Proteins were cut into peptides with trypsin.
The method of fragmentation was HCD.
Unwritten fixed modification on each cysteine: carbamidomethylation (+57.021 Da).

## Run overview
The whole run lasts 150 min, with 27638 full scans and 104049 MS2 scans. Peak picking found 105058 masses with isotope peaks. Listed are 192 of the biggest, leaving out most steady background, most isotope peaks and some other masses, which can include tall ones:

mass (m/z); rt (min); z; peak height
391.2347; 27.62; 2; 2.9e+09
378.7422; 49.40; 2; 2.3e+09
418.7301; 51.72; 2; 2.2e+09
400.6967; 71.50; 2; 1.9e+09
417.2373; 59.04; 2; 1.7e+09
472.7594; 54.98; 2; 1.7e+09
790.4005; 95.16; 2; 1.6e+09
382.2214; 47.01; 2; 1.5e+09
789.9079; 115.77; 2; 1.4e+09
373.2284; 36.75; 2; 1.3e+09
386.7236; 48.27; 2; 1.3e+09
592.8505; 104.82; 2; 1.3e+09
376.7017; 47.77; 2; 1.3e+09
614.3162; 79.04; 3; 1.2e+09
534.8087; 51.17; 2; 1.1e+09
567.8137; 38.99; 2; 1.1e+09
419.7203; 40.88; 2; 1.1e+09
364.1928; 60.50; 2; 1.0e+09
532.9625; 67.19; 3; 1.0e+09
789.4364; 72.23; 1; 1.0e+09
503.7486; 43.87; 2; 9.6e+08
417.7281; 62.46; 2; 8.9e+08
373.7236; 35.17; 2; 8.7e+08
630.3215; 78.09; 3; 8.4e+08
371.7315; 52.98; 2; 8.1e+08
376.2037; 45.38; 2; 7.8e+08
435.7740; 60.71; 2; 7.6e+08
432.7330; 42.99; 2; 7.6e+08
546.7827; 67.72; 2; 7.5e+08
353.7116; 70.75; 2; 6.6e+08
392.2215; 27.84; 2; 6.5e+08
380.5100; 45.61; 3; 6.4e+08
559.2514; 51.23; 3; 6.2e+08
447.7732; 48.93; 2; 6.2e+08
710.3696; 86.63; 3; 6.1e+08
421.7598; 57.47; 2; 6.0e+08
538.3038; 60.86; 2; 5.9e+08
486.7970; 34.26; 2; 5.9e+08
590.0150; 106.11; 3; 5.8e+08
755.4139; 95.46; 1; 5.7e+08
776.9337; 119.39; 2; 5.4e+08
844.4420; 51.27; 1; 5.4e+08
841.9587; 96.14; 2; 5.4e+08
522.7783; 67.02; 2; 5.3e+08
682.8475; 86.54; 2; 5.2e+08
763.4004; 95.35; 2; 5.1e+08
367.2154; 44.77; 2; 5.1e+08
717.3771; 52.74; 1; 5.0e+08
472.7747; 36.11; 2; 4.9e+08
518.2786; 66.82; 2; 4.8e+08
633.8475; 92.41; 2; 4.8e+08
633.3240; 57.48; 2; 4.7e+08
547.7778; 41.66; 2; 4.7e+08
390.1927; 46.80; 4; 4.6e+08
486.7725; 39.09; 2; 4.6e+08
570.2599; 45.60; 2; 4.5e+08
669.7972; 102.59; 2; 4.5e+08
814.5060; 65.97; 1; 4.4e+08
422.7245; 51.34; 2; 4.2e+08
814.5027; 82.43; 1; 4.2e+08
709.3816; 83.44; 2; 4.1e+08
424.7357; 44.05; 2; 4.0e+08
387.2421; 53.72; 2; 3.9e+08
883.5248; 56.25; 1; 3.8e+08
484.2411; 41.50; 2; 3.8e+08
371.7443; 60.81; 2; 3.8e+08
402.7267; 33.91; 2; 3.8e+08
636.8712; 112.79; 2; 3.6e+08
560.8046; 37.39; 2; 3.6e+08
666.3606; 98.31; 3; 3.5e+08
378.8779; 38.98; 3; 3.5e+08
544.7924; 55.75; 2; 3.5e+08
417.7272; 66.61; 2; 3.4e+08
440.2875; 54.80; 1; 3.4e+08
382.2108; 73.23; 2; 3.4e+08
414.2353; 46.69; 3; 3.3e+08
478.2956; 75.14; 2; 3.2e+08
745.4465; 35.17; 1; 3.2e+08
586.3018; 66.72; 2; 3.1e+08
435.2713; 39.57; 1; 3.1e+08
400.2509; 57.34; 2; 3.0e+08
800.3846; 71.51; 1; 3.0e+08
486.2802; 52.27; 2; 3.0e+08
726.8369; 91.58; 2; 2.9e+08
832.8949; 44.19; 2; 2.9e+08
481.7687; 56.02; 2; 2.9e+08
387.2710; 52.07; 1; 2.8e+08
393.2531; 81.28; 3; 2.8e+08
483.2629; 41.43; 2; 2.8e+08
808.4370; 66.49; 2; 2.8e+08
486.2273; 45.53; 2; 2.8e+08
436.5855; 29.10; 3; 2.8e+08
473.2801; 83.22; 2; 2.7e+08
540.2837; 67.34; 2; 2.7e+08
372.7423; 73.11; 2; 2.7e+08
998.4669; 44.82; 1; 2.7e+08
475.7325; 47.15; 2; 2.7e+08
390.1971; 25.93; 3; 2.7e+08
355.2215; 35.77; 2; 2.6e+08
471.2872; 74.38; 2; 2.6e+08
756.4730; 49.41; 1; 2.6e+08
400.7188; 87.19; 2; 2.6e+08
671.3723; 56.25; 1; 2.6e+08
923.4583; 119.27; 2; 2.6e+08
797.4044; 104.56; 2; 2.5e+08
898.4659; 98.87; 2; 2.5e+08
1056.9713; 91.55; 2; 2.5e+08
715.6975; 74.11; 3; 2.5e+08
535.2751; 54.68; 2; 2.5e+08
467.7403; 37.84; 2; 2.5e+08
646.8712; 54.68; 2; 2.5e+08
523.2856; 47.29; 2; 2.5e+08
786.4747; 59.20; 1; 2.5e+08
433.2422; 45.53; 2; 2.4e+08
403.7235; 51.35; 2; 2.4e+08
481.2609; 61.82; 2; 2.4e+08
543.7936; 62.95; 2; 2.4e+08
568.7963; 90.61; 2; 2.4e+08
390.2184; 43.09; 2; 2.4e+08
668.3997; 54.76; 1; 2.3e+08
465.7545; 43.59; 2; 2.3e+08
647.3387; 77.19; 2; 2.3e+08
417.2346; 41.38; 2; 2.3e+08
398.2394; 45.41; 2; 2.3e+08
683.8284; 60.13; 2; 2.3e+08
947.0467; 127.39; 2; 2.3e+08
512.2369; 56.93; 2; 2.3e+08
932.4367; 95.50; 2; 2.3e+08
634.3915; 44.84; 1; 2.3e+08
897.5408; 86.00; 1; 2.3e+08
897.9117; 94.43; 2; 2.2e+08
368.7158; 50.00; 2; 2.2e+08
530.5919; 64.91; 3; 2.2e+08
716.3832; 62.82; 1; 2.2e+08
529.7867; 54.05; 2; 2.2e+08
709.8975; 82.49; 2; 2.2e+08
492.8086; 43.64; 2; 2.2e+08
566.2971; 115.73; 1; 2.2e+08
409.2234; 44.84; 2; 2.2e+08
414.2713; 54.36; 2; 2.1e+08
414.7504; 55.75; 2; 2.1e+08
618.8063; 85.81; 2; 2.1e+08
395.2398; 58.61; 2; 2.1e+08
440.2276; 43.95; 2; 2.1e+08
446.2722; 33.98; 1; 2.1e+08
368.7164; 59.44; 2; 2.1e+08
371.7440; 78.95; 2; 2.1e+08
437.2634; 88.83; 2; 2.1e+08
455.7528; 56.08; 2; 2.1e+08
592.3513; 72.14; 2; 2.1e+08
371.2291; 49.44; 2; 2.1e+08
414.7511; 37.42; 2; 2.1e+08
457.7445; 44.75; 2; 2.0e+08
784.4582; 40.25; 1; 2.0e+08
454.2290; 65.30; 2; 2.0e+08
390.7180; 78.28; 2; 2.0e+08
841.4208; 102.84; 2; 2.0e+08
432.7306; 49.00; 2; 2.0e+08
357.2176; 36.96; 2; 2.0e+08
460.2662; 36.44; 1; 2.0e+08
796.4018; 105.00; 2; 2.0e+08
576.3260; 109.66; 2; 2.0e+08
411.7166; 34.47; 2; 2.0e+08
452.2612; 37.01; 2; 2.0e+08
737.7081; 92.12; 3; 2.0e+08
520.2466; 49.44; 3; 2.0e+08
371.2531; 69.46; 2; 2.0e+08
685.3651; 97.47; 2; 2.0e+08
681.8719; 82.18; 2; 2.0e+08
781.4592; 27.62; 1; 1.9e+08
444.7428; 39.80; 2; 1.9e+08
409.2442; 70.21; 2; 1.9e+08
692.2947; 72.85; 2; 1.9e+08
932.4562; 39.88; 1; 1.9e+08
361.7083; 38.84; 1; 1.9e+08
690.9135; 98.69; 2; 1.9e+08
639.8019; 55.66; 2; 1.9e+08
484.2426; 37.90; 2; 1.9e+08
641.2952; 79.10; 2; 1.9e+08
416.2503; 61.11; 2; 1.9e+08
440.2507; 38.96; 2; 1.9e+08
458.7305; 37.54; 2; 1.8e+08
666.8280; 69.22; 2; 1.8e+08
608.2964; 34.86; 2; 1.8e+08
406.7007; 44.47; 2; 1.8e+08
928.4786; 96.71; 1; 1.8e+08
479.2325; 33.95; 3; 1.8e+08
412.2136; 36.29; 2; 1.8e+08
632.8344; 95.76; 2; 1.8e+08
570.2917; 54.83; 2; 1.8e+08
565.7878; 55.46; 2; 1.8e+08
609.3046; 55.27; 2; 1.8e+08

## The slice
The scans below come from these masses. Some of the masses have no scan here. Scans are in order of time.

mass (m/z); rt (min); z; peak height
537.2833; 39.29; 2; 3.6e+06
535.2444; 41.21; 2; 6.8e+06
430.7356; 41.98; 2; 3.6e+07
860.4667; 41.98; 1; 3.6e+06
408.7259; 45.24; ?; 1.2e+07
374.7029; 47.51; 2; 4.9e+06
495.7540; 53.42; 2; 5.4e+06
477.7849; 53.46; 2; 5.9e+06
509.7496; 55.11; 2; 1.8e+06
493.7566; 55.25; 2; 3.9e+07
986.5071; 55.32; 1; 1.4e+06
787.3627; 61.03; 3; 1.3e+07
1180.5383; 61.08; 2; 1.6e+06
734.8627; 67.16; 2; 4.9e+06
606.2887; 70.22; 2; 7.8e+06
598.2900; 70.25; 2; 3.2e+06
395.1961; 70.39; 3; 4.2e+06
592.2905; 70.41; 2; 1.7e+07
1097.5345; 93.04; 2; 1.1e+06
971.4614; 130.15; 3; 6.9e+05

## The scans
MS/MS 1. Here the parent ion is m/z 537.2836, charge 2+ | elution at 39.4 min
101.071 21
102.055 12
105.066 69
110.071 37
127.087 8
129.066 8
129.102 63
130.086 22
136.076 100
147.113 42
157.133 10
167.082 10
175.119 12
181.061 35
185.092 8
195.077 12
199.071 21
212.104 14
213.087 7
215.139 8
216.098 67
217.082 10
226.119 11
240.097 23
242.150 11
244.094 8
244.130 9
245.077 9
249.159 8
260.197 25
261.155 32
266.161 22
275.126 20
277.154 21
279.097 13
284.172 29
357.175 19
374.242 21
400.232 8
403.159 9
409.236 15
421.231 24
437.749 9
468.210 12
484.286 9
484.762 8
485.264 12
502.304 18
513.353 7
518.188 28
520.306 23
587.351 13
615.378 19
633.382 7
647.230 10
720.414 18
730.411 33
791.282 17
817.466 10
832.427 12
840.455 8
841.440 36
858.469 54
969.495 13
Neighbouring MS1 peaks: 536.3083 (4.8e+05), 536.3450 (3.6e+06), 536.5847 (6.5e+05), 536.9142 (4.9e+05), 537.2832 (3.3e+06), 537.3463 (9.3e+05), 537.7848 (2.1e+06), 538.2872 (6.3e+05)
Candidate: SQQDIQLNK
Est. probability: 0.99
Peak identities: 147.113 -> y1, 261.155 -> y2, 374.242 -> y3, 502.304 -> y4, 615.378 -> y5, 730.411 -> y6, 858.469 -> y7, 216.098 -> b2, 129.102 -> y1-H2O, 130.086 -> y1-NH3, 244.130 -> y2-NH3, 484.286 -> y4-H2O, 485.264 -> y4-NH3, 840.455 -> y7-H2O, 841.440 -> y7-NH3, 421.231 -> y7-NH3++, 969.495 -> y8-NH3, 484.762 -> y8-H2O++, 199.071 -> b2-NH3, 357.175 -> int(QDI), 101.071 -> immonium Q

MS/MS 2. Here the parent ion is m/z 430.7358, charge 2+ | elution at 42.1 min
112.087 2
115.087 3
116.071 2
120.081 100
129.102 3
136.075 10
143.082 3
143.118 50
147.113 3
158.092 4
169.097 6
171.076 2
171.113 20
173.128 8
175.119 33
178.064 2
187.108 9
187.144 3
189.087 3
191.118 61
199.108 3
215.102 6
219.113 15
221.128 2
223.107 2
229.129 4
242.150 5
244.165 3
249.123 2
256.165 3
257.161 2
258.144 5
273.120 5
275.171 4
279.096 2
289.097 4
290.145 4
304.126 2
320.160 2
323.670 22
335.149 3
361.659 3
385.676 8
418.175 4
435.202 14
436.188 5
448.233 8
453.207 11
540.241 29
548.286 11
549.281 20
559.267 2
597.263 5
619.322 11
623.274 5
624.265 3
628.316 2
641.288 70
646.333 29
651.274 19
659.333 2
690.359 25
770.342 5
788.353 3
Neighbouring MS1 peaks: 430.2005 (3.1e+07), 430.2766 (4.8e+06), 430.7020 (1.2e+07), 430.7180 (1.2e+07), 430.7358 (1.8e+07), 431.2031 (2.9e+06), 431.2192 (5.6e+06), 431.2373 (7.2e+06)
Candidate: GIAAICQK
Est. probability: 0.99
Peak identities: 147.113 -> y1, 275.171 -> y2, 435.202 -> y3, 548.286 -> y4, 619.322 -> y5, 690.359 -> y6, 171.113 -> b2, 242.150 -> b3, 129.102 -> y1-H2O, 257.161 -> y2-H2O, 258.144 -> y2-NH3, 418.175 -> y3-NH3, 143.118 -> a2, 256.165 -> int(IAA)

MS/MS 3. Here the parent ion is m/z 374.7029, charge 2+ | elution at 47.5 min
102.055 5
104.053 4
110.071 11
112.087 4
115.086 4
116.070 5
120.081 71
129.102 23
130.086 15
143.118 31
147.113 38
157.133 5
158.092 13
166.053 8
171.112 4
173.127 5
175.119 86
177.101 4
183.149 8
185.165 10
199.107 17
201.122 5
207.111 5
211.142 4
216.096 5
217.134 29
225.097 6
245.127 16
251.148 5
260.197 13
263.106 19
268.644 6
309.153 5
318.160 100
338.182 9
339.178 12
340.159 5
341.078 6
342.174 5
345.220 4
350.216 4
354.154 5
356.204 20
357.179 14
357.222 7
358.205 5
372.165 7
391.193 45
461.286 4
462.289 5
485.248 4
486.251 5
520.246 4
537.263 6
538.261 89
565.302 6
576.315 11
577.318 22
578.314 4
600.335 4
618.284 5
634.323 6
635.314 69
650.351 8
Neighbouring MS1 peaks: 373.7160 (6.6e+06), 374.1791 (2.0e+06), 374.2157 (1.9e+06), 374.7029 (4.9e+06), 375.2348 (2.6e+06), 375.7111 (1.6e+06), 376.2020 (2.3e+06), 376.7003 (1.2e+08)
Candidate: KAGTSER
Est. probability: 0.65
Peak identities: 175.119 -> y1, 391.193 -> y3, 358.205 -> b4, 158.092 -> y1-NH3, 102.055 -> immonium E, 112.087 -> immonium R-NH3

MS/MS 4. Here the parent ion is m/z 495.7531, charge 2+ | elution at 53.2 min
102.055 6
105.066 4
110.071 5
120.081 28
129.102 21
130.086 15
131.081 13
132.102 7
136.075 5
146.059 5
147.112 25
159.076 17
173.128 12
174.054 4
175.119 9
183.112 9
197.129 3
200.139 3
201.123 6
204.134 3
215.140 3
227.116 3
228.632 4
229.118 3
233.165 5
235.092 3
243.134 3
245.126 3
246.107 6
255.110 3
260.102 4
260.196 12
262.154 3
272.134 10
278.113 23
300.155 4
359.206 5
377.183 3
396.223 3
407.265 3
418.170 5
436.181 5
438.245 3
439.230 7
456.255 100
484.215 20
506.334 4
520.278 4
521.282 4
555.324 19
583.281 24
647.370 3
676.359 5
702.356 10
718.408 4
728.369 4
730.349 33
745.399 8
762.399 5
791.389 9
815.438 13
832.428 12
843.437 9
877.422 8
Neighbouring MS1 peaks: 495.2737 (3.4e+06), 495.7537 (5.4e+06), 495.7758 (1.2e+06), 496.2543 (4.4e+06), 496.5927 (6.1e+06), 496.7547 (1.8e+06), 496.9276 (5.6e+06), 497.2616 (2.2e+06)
Candidate: SASW[+3.9949]VPPSR
Est. probability: 0.90
Peak identities: 175.119 -> y1, 262.154 -> y2, 359.206 -> y3, 456.255 -> y4, 228.632 -> y4++, 555.324 -> y5, 745.399 -> y6, 832.428 -> y7, 159.076 -> b2, 246.107 -> b3, 436.181 -> b4, 245.126 -> y2-NH3, 438.245 -> y4-H2O, 439.230 -> y4-NH3, 728.369 -> y6-NH3, 418.170 -> b4-H2O, 131.081 -> a2, 377.183 -> int(SW[+3.9949]V)

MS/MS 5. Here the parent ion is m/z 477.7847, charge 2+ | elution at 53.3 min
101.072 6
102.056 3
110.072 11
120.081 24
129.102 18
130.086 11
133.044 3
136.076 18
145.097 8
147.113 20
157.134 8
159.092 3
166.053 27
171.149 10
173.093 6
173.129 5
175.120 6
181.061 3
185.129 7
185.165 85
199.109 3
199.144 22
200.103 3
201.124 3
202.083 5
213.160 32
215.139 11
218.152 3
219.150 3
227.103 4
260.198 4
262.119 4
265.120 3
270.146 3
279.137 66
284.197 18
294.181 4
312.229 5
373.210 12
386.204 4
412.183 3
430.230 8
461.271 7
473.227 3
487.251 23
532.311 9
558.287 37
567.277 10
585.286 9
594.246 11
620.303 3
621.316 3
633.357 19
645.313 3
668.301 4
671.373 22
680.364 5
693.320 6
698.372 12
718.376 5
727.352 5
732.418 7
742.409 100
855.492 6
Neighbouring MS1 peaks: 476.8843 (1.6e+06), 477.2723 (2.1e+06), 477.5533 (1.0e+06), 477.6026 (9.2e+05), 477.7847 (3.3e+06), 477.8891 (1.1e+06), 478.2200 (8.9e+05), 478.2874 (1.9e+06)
Candidate: VIAIAGGPEK
Est. probability: 0.99
Peak identities: 147.113 -> y1, 373.210 -> y3, 430.230 -> y4, 487.251 -> y5, 558.287 -> y6, 671.373 -> y7, 742.409 -> y8, 855.492 -> y9, 213.160 -> b2, 284.197 -> b3, 129.102 -> y1-H2O, 130.086 -> y1-NH3, 185.165 -> a2, 157.134 -> int(IA-CO), 185.129 -> int(IA), 199.109 -> int(PE-CO), 227.103 -> int(PE), 102.056 -> immonium E

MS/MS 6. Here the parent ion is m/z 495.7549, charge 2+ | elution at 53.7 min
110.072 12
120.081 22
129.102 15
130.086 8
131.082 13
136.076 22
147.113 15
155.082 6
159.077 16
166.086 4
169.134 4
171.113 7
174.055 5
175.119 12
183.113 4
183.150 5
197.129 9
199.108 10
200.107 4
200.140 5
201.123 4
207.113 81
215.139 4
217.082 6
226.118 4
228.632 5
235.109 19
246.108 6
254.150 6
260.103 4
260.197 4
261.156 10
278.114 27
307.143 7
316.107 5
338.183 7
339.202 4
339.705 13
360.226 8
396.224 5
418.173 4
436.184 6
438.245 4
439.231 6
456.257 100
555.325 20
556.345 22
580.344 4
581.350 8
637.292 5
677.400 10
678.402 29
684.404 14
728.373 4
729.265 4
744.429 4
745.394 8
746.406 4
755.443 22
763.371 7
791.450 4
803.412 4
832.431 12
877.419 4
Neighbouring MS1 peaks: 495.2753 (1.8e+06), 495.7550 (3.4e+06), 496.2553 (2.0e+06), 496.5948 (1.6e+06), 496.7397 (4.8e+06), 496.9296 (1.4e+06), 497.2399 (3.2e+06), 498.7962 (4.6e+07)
The same precursor as scan 4. Recurring here: scan 4's b3, b4, y1, y4, y4++, y5, y6 and y7.
Candidate: SASW[+3.9949]VPPSR
Est. probability: 0.90
Peak identities: 175.119 -> y1, 456.257 -> y4, 228.632 -> y4++, 555.325 -> y5, 745.394 -> y6, 832.431 -> y7, 159.077 -> b2, 246.108 -> b3, 436.184 -> b4, 438.245 -> y4-H2O, 439.231 -> y4-NH3, 728.373 -> y6-NH3, 418.173 -> b4-H2O, 131.082 -> a2

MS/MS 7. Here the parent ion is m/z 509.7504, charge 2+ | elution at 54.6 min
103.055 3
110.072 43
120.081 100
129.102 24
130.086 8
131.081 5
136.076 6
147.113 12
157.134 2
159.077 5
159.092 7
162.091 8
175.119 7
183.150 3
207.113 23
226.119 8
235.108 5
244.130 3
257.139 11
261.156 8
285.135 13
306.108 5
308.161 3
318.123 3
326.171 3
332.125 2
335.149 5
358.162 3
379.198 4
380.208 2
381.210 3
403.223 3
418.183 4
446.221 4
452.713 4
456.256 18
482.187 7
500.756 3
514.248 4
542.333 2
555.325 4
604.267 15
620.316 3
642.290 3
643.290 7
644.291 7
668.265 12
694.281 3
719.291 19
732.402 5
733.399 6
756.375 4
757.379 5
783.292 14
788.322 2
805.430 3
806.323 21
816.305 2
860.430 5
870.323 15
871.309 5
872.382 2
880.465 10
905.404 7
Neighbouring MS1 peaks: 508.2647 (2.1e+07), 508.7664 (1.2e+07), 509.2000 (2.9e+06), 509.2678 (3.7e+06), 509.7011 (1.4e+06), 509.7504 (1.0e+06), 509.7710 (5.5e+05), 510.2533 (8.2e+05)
Candidate: SASW[+31.9898]VPPSR
Est. probability: 0.40
Peak identities: 175.119 -> y1, 456.256 -> y4, 555.325 -> y5, 860.430 -> y7, 159.077 -> b2, 756.375 -> y6-NH3, 642.290 -> b6-H2O, 131.081 -> a2, 159.092 -> immonium W

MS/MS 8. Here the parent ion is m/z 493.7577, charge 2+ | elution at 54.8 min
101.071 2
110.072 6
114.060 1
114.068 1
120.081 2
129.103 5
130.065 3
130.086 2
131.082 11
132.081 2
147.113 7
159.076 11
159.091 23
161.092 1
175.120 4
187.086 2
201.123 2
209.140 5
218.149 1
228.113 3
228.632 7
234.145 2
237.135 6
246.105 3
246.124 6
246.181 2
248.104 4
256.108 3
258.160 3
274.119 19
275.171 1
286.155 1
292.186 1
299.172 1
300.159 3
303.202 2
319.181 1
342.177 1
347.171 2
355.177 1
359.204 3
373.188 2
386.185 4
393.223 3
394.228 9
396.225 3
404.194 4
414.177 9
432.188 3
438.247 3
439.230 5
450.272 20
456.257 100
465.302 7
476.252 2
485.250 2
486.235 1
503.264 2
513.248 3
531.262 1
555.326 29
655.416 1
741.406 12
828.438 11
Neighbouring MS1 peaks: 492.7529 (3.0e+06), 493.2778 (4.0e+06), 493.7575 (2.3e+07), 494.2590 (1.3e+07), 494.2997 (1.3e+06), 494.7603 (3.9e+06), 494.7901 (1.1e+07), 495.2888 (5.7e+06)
Relative to scan 4, this peptide measures about 3.99 Da lighter. Recurring here: scan 4's b2, y1, y3, y4, y4++ and y5. Shifted by that mass: scan 4's b4 to 432.188, y6 to 741.406, y7 to 828.438.
Candidate: SASWVPPSR
Est. probability: 0.99
Peak identities: 175.120 -> y1, 359.204 -> y3, 456.257 -> y4, 228.632 -> y4++, 555.326 -> y5, 741.406 -> y6, 828.438 -> y7, 159.076 -> b2, 432.188 -> b4, 531.262 -> b5, 342.177 -> y3-NH3, 438.247 -> y4-H2O, 439.230 -> y4-NH3, 414.177 -> b4-H2O, 513.248 -> b5-H2O, 131.082 -> a2, 404.194 -> a4, 503.264 -> a5, 246.124 -> int(SW-CO), 256.108 -> int(SW-H2O), 258.160 -> int(WV-CO), 274.119 -> int(SW), 286.155 -> int(WV), 355.177 -> int(SWV-H2O), 373.188 -> int(SWV), 159.091 -> immonium W

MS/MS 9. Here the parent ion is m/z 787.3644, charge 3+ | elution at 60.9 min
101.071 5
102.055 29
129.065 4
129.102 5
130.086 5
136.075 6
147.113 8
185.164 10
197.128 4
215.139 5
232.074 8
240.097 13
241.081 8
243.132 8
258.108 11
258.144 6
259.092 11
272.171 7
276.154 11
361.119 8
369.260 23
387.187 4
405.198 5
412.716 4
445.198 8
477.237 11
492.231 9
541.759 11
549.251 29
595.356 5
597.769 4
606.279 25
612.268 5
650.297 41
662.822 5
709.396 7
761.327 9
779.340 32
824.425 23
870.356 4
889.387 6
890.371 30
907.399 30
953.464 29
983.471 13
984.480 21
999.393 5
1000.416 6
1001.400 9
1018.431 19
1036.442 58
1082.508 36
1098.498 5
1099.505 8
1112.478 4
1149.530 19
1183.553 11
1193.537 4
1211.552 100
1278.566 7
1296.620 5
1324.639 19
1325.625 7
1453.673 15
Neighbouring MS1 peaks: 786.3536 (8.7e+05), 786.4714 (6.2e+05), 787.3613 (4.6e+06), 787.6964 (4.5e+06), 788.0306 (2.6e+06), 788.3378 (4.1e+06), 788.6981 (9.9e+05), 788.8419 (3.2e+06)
Candidate: VIRPENDEEEIEQETGSEEK
Est. probability: 0.99
Peak identities: 147.113 -> y1, 276.154 -> y2, 405.198 -> y3, 492.231 -> y4, 549.251 -> y5, 650.297 -> y6, 779.340 -> y7, 907.399 -> y8, 1036.442 -> y9, 1149.530 -> y10, 1278.566 -> y11, 369.260 -> b3, 595.356 -> b5, 709.396 -> b6, 824.425 -> b7, 412.716 -> b7++, 953.464 -> b8, 477.237 -> b8++, 1082.508 -> b9, 541.759 -> b9++, 1211.552 -> b10, 606.279 -> b10++, 1324.639 -> b11, 662.822 -> b11++, 1453.673 -> b12, 129.102 -> y1-H2O, 130.086 -> y1-NH3, 258.144 -> y2-H2O, 387.187 -> y3-H2O, 761.327 -> y7-H2O, 889.387 -> y8-H2O, 890.371 -> y8-NH3, 445.198 -> y8-H2O++, 1018.431 -> y9-H2O, 1193.537 -> b10-H2O, 597.769 -> b10-NH3++, 185.164 -> a2, 1183.553 -> a10, 215.139 -> int(EI-CO), 240.097 -> int(EQ-H2O), 241.081 -> int(EE-H2O), 243.132 -> int(EI), 258.108 -> int(EQ), 259.092 -> int(EE), 101.071 -> immonium Q, 102.055 -> immonium E

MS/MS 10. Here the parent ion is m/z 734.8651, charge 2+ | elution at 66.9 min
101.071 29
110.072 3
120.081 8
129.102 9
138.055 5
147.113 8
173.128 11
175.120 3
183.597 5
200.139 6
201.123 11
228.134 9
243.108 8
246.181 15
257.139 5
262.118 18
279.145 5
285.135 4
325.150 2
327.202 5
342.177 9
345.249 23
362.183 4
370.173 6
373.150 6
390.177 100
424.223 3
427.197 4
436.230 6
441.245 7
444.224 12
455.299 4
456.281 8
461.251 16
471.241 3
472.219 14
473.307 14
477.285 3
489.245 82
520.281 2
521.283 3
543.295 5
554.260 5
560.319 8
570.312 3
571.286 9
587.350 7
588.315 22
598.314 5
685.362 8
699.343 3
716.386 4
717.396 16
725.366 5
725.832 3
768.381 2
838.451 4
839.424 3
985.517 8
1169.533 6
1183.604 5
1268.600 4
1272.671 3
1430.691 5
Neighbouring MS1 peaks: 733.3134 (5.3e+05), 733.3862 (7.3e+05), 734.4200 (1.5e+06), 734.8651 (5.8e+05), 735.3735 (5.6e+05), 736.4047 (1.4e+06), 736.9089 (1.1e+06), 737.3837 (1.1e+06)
Candidate: TVVSNEAYSELEK
Est. probability: 0.65
Peak identities: 147.113 -> y1, 768.381 -> y6, 839.424 -> y7, 1169.533 -> y10, 1268.600 -> y11, 201.123 -> b2, 129.102 -> y1-H2O, 173.128 -> a2

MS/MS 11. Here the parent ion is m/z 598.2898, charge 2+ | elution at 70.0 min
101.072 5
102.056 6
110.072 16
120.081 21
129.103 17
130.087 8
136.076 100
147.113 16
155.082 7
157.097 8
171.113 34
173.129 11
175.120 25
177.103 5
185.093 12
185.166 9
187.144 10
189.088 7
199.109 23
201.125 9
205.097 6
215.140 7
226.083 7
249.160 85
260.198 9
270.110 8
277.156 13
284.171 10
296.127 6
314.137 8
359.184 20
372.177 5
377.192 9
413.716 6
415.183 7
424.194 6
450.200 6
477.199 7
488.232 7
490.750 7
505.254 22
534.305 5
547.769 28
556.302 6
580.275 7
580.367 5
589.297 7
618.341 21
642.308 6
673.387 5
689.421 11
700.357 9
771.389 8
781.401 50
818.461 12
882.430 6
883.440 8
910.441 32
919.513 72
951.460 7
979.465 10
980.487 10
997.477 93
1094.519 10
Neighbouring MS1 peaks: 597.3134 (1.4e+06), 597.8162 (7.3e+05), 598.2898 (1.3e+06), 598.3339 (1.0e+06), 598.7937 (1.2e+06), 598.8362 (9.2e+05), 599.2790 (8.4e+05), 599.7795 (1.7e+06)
Candidate: TPSEYIQW[+15.9949]R
Est. probability: 0.90
Peak identities: 175.120 -> y1, 377.192 -> y2, 505.254 -> y3, 618.341 -> y4, 781.401 -> y5, 910.441 -> y6, 997.477 -> y7, 1094.519 -> y8, 547.769 -> y8++, 199.109 -> b2, 415.183 -> b4, 359.184 -> y2-H2O, 488.232 -> y3-NH3, 979.465 -> y7-H2O, 171.113 -> a2, 157.097 -> int(PS-CO), 185.093 -> int(PS), 249.160 -> int(YI-CO), 277.156 -> int(YI), 296.127 -> int(PSE-H2O), 314.137 -> int(PSE), 477.199 -> int(PSEY), 101.072 -> immonium Q, 102.056 -> immonium E, 136.076 -> immonium Y

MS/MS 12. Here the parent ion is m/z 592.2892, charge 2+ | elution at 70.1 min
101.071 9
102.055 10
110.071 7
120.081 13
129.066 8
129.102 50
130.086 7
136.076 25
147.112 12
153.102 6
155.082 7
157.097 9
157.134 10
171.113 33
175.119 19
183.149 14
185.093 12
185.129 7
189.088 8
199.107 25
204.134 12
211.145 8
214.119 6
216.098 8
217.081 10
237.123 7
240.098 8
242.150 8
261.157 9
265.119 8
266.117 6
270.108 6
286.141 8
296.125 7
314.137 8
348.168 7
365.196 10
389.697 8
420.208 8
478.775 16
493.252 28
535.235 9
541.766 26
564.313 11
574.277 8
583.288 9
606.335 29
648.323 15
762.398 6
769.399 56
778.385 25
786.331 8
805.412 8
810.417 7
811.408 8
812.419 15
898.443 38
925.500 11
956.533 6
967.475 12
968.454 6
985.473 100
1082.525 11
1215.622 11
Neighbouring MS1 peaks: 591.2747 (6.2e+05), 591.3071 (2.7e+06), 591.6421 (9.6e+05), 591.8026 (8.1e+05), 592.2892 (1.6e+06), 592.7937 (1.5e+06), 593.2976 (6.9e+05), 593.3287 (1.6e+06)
Compared with scan 11, this peptide measures about 12.00 Da lighter. The peaks in common include scan 11's b2 and y1. Moved by the same mass: that scan's y2 to 365.196, y3 to 493.252, y4 to 606.335, y5 to 769.399, y6 to 898.443.
Candidate: TPSEYIQW[+3.9949]R
Est. probability: 0.90
Peak identities: 175.119 -> y1, 365.196 -> y2, 493.252 -> y3, 606.335 -> y4, 769.399 -> y5, 898.443 -> y6, 985.473 -> y7, 1082.525 -> y8, 541.766 -> y8++, 199.107 -> b2, 286.141 -> b3, 348.168 -> y2-NH3, 968.454 -> y7-NH3, 171.113 -> a2, 583.288 -> p-H2O++, 157.097 -> int(PS-CO), 185.093 -> int(PS), 189.088 -> int(SE-CO), 217.081 -> int(SE), 242.150 -> int(IQ), 296.125 -> int(PSE-H2O), 314.137 -> int(PSE), 101.071 -> immonium Q, 102.055 -> immonium E, 136.076 -> immonium Y

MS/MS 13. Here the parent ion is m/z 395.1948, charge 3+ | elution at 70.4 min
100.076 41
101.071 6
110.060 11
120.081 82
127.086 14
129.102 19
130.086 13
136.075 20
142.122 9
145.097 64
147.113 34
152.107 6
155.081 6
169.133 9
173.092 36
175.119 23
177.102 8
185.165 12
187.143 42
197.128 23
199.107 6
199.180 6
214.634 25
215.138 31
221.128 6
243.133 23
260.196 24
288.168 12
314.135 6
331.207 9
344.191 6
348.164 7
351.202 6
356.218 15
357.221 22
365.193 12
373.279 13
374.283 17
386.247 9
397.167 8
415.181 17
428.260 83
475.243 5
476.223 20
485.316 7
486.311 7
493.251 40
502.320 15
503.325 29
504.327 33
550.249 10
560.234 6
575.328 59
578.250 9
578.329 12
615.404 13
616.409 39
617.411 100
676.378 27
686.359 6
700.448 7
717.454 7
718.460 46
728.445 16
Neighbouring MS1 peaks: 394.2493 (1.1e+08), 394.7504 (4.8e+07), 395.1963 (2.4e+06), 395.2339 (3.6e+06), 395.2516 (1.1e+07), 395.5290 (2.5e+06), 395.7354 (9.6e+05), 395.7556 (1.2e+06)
Candidate: TPSEYIQW[+3.9949]R
Est. probability: 0.40
Peak identities: 175.119 -> y1, 365.193 -> y2, 493.251 -> y3, 199.107 -> b2, 415.181 -> b4, 578.250 -> b5, 348.164 -> y2-NH3, 475.243 -> y3-H2O, 476.223 -> y3-NH3, 397.167 -> b4-H2O, 560.234 -> b5-H2O, 550.249 -> a5, 101.071 -> immonium Q, 136.075 -> immonium Y

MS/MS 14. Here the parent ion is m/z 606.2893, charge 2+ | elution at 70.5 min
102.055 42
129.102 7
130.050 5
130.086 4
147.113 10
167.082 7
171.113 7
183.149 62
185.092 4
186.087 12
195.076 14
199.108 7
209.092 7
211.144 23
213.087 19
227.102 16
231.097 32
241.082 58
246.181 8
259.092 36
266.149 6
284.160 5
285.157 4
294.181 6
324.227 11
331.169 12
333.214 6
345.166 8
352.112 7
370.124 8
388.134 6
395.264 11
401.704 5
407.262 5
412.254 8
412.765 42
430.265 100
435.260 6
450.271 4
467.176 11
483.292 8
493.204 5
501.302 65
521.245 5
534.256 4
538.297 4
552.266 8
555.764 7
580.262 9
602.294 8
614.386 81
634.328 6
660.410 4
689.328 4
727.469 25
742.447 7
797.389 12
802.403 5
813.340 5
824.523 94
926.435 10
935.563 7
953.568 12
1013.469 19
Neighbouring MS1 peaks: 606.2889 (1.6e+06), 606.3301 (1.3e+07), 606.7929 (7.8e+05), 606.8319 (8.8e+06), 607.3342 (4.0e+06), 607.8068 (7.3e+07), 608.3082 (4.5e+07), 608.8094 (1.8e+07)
Candidate: TPSEYIQW[+31.9898]R
Est. probability: 0.40
Peak identities: 521.245 -> y3, 634.328 -> y4, 797.389 -> y5, 926.435 -> y6, 1013.469 -> y7, 555.764 -> y8++, 199.108 -> b2, 171.113 -> a2, 102.055 -> immonium E

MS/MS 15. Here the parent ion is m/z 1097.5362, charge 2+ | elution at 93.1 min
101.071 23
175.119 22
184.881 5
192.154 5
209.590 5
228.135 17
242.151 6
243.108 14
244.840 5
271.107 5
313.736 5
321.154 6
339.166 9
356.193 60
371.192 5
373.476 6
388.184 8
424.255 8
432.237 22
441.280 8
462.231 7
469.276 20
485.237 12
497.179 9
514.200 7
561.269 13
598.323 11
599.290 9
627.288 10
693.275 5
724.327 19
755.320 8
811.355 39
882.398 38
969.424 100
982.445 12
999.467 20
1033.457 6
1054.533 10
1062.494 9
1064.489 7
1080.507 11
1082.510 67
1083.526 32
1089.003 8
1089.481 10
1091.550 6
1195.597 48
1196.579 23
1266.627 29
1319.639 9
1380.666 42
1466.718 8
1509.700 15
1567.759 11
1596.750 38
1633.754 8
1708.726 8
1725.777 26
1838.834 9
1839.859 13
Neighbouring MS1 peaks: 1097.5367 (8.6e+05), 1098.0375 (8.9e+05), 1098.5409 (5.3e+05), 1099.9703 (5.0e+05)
Candidate: LNQLESENALLSASYEQER
Est. probability: 0.99
Peak identities: 175.119 -> y1, 561.269 -> y4, 724.327 -> y5, 811.355 -> y6, 882.398 -> y7, 969.424 -> y8, 1082.510 -> y9, 1195.597 -> y10, 1266.627 -> y11, 1380.666 -> y12, 1509.700 -> y13, 1596.750 -> y14, 1725.777 -> y15, 228.135 -> b2, 356.193 -> b3, 469.276 -> b4, 598.323 -> b5, 999.467 -> b9, 1064.489 -> y9-H2O, 339.166 -> b3-NH3, 982.445 -> b9-NH3, 441.280 -> a4, 1089.003 -> p-NH3++, 242.151 -> int(QL), 243.108 -> int(NQ), 371.192 -> int(QLE), 485.237 -> int(NQLE), 101.071 -> immonium Q

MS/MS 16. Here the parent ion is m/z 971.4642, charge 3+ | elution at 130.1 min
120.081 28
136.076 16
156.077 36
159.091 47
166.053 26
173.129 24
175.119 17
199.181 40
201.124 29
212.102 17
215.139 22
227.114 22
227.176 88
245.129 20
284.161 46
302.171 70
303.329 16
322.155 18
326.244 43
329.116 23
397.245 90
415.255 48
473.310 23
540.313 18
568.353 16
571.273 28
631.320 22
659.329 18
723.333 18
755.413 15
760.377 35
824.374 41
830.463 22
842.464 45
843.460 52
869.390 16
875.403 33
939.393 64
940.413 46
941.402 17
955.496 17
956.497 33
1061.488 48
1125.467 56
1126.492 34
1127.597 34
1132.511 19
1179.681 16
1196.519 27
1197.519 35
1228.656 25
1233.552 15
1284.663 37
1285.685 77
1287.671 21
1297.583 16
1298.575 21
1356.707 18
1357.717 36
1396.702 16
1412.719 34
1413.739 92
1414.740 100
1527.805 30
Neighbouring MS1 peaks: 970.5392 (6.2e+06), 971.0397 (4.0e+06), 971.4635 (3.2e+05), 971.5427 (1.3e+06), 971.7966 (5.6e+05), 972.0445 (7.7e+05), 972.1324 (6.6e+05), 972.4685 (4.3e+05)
Candidate: LLVFLDEPTSGLDSQTAWDTCQLM[+15.9949]R
Est. probability: 0.99
Peak identities: 175.119 -> y1, 322.155 -> y2, 723.333 -> y5, 824.374 -> y6, 939.393 -> y7, 1125.467 -> y8, 1196.519 -> y9, 1297.583 -> y10, 227.176 -> b2, 326.244 -> b3, 473.310 -> b4, 830.463 -> b7, 1285.685 -> b12, 659.329 -> y5-CH4SO, 760.377 -> y6-CH4SO, 875.403 -> y7-CH4SO, 1061.488 -> y8-CH4SO, 199.181 -> a2, 571.273 -> int(PTSGLD), 120.081 -> immonium F, 159.091 -> immonium W, 1197.519 -> y9 isotope

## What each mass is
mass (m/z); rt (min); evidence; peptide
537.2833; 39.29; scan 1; SQQDIQLNK
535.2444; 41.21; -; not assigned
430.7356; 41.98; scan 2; GIAAICQK
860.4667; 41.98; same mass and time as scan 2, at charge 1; GIAAICQK
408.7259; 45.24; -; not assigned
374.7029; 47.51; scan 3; KAGTSER (uncertain)
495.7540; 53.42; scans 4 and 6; SASW[+3.9949]VPPSR
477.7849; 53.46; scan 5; VIAIAGGPEK
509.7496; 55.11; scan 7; SASW[+31.9898]VPPSR (only a guess)
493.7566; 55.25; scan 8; SASWVPPSR
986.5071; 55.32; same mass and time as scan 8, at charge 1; SASWVPPSR
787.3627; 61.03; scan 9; VIRPENDEEEIEQETGSEEK
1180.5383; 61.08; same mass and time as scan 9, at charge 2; VIRPENDEEEIEQETGSEEK
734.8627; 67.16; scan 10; TVVSNEAYSELEK (uncertain)
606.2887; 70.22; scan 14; TPSEYIQW[+31.9898]R (only a guess)
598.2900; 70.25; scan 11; TPSEYIQW[+15.9949]R
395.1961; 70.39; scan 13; TPSEYIQW[+3.9949]R (only a guess)
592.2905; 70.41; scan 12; TPSEYIQW[+3.9949]R
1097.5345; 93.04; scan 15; LNQLESENALLSASYEQER
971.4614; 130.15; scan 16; LLVFLDEPTSGLDSQTAWDTCQLM[+15.9949]R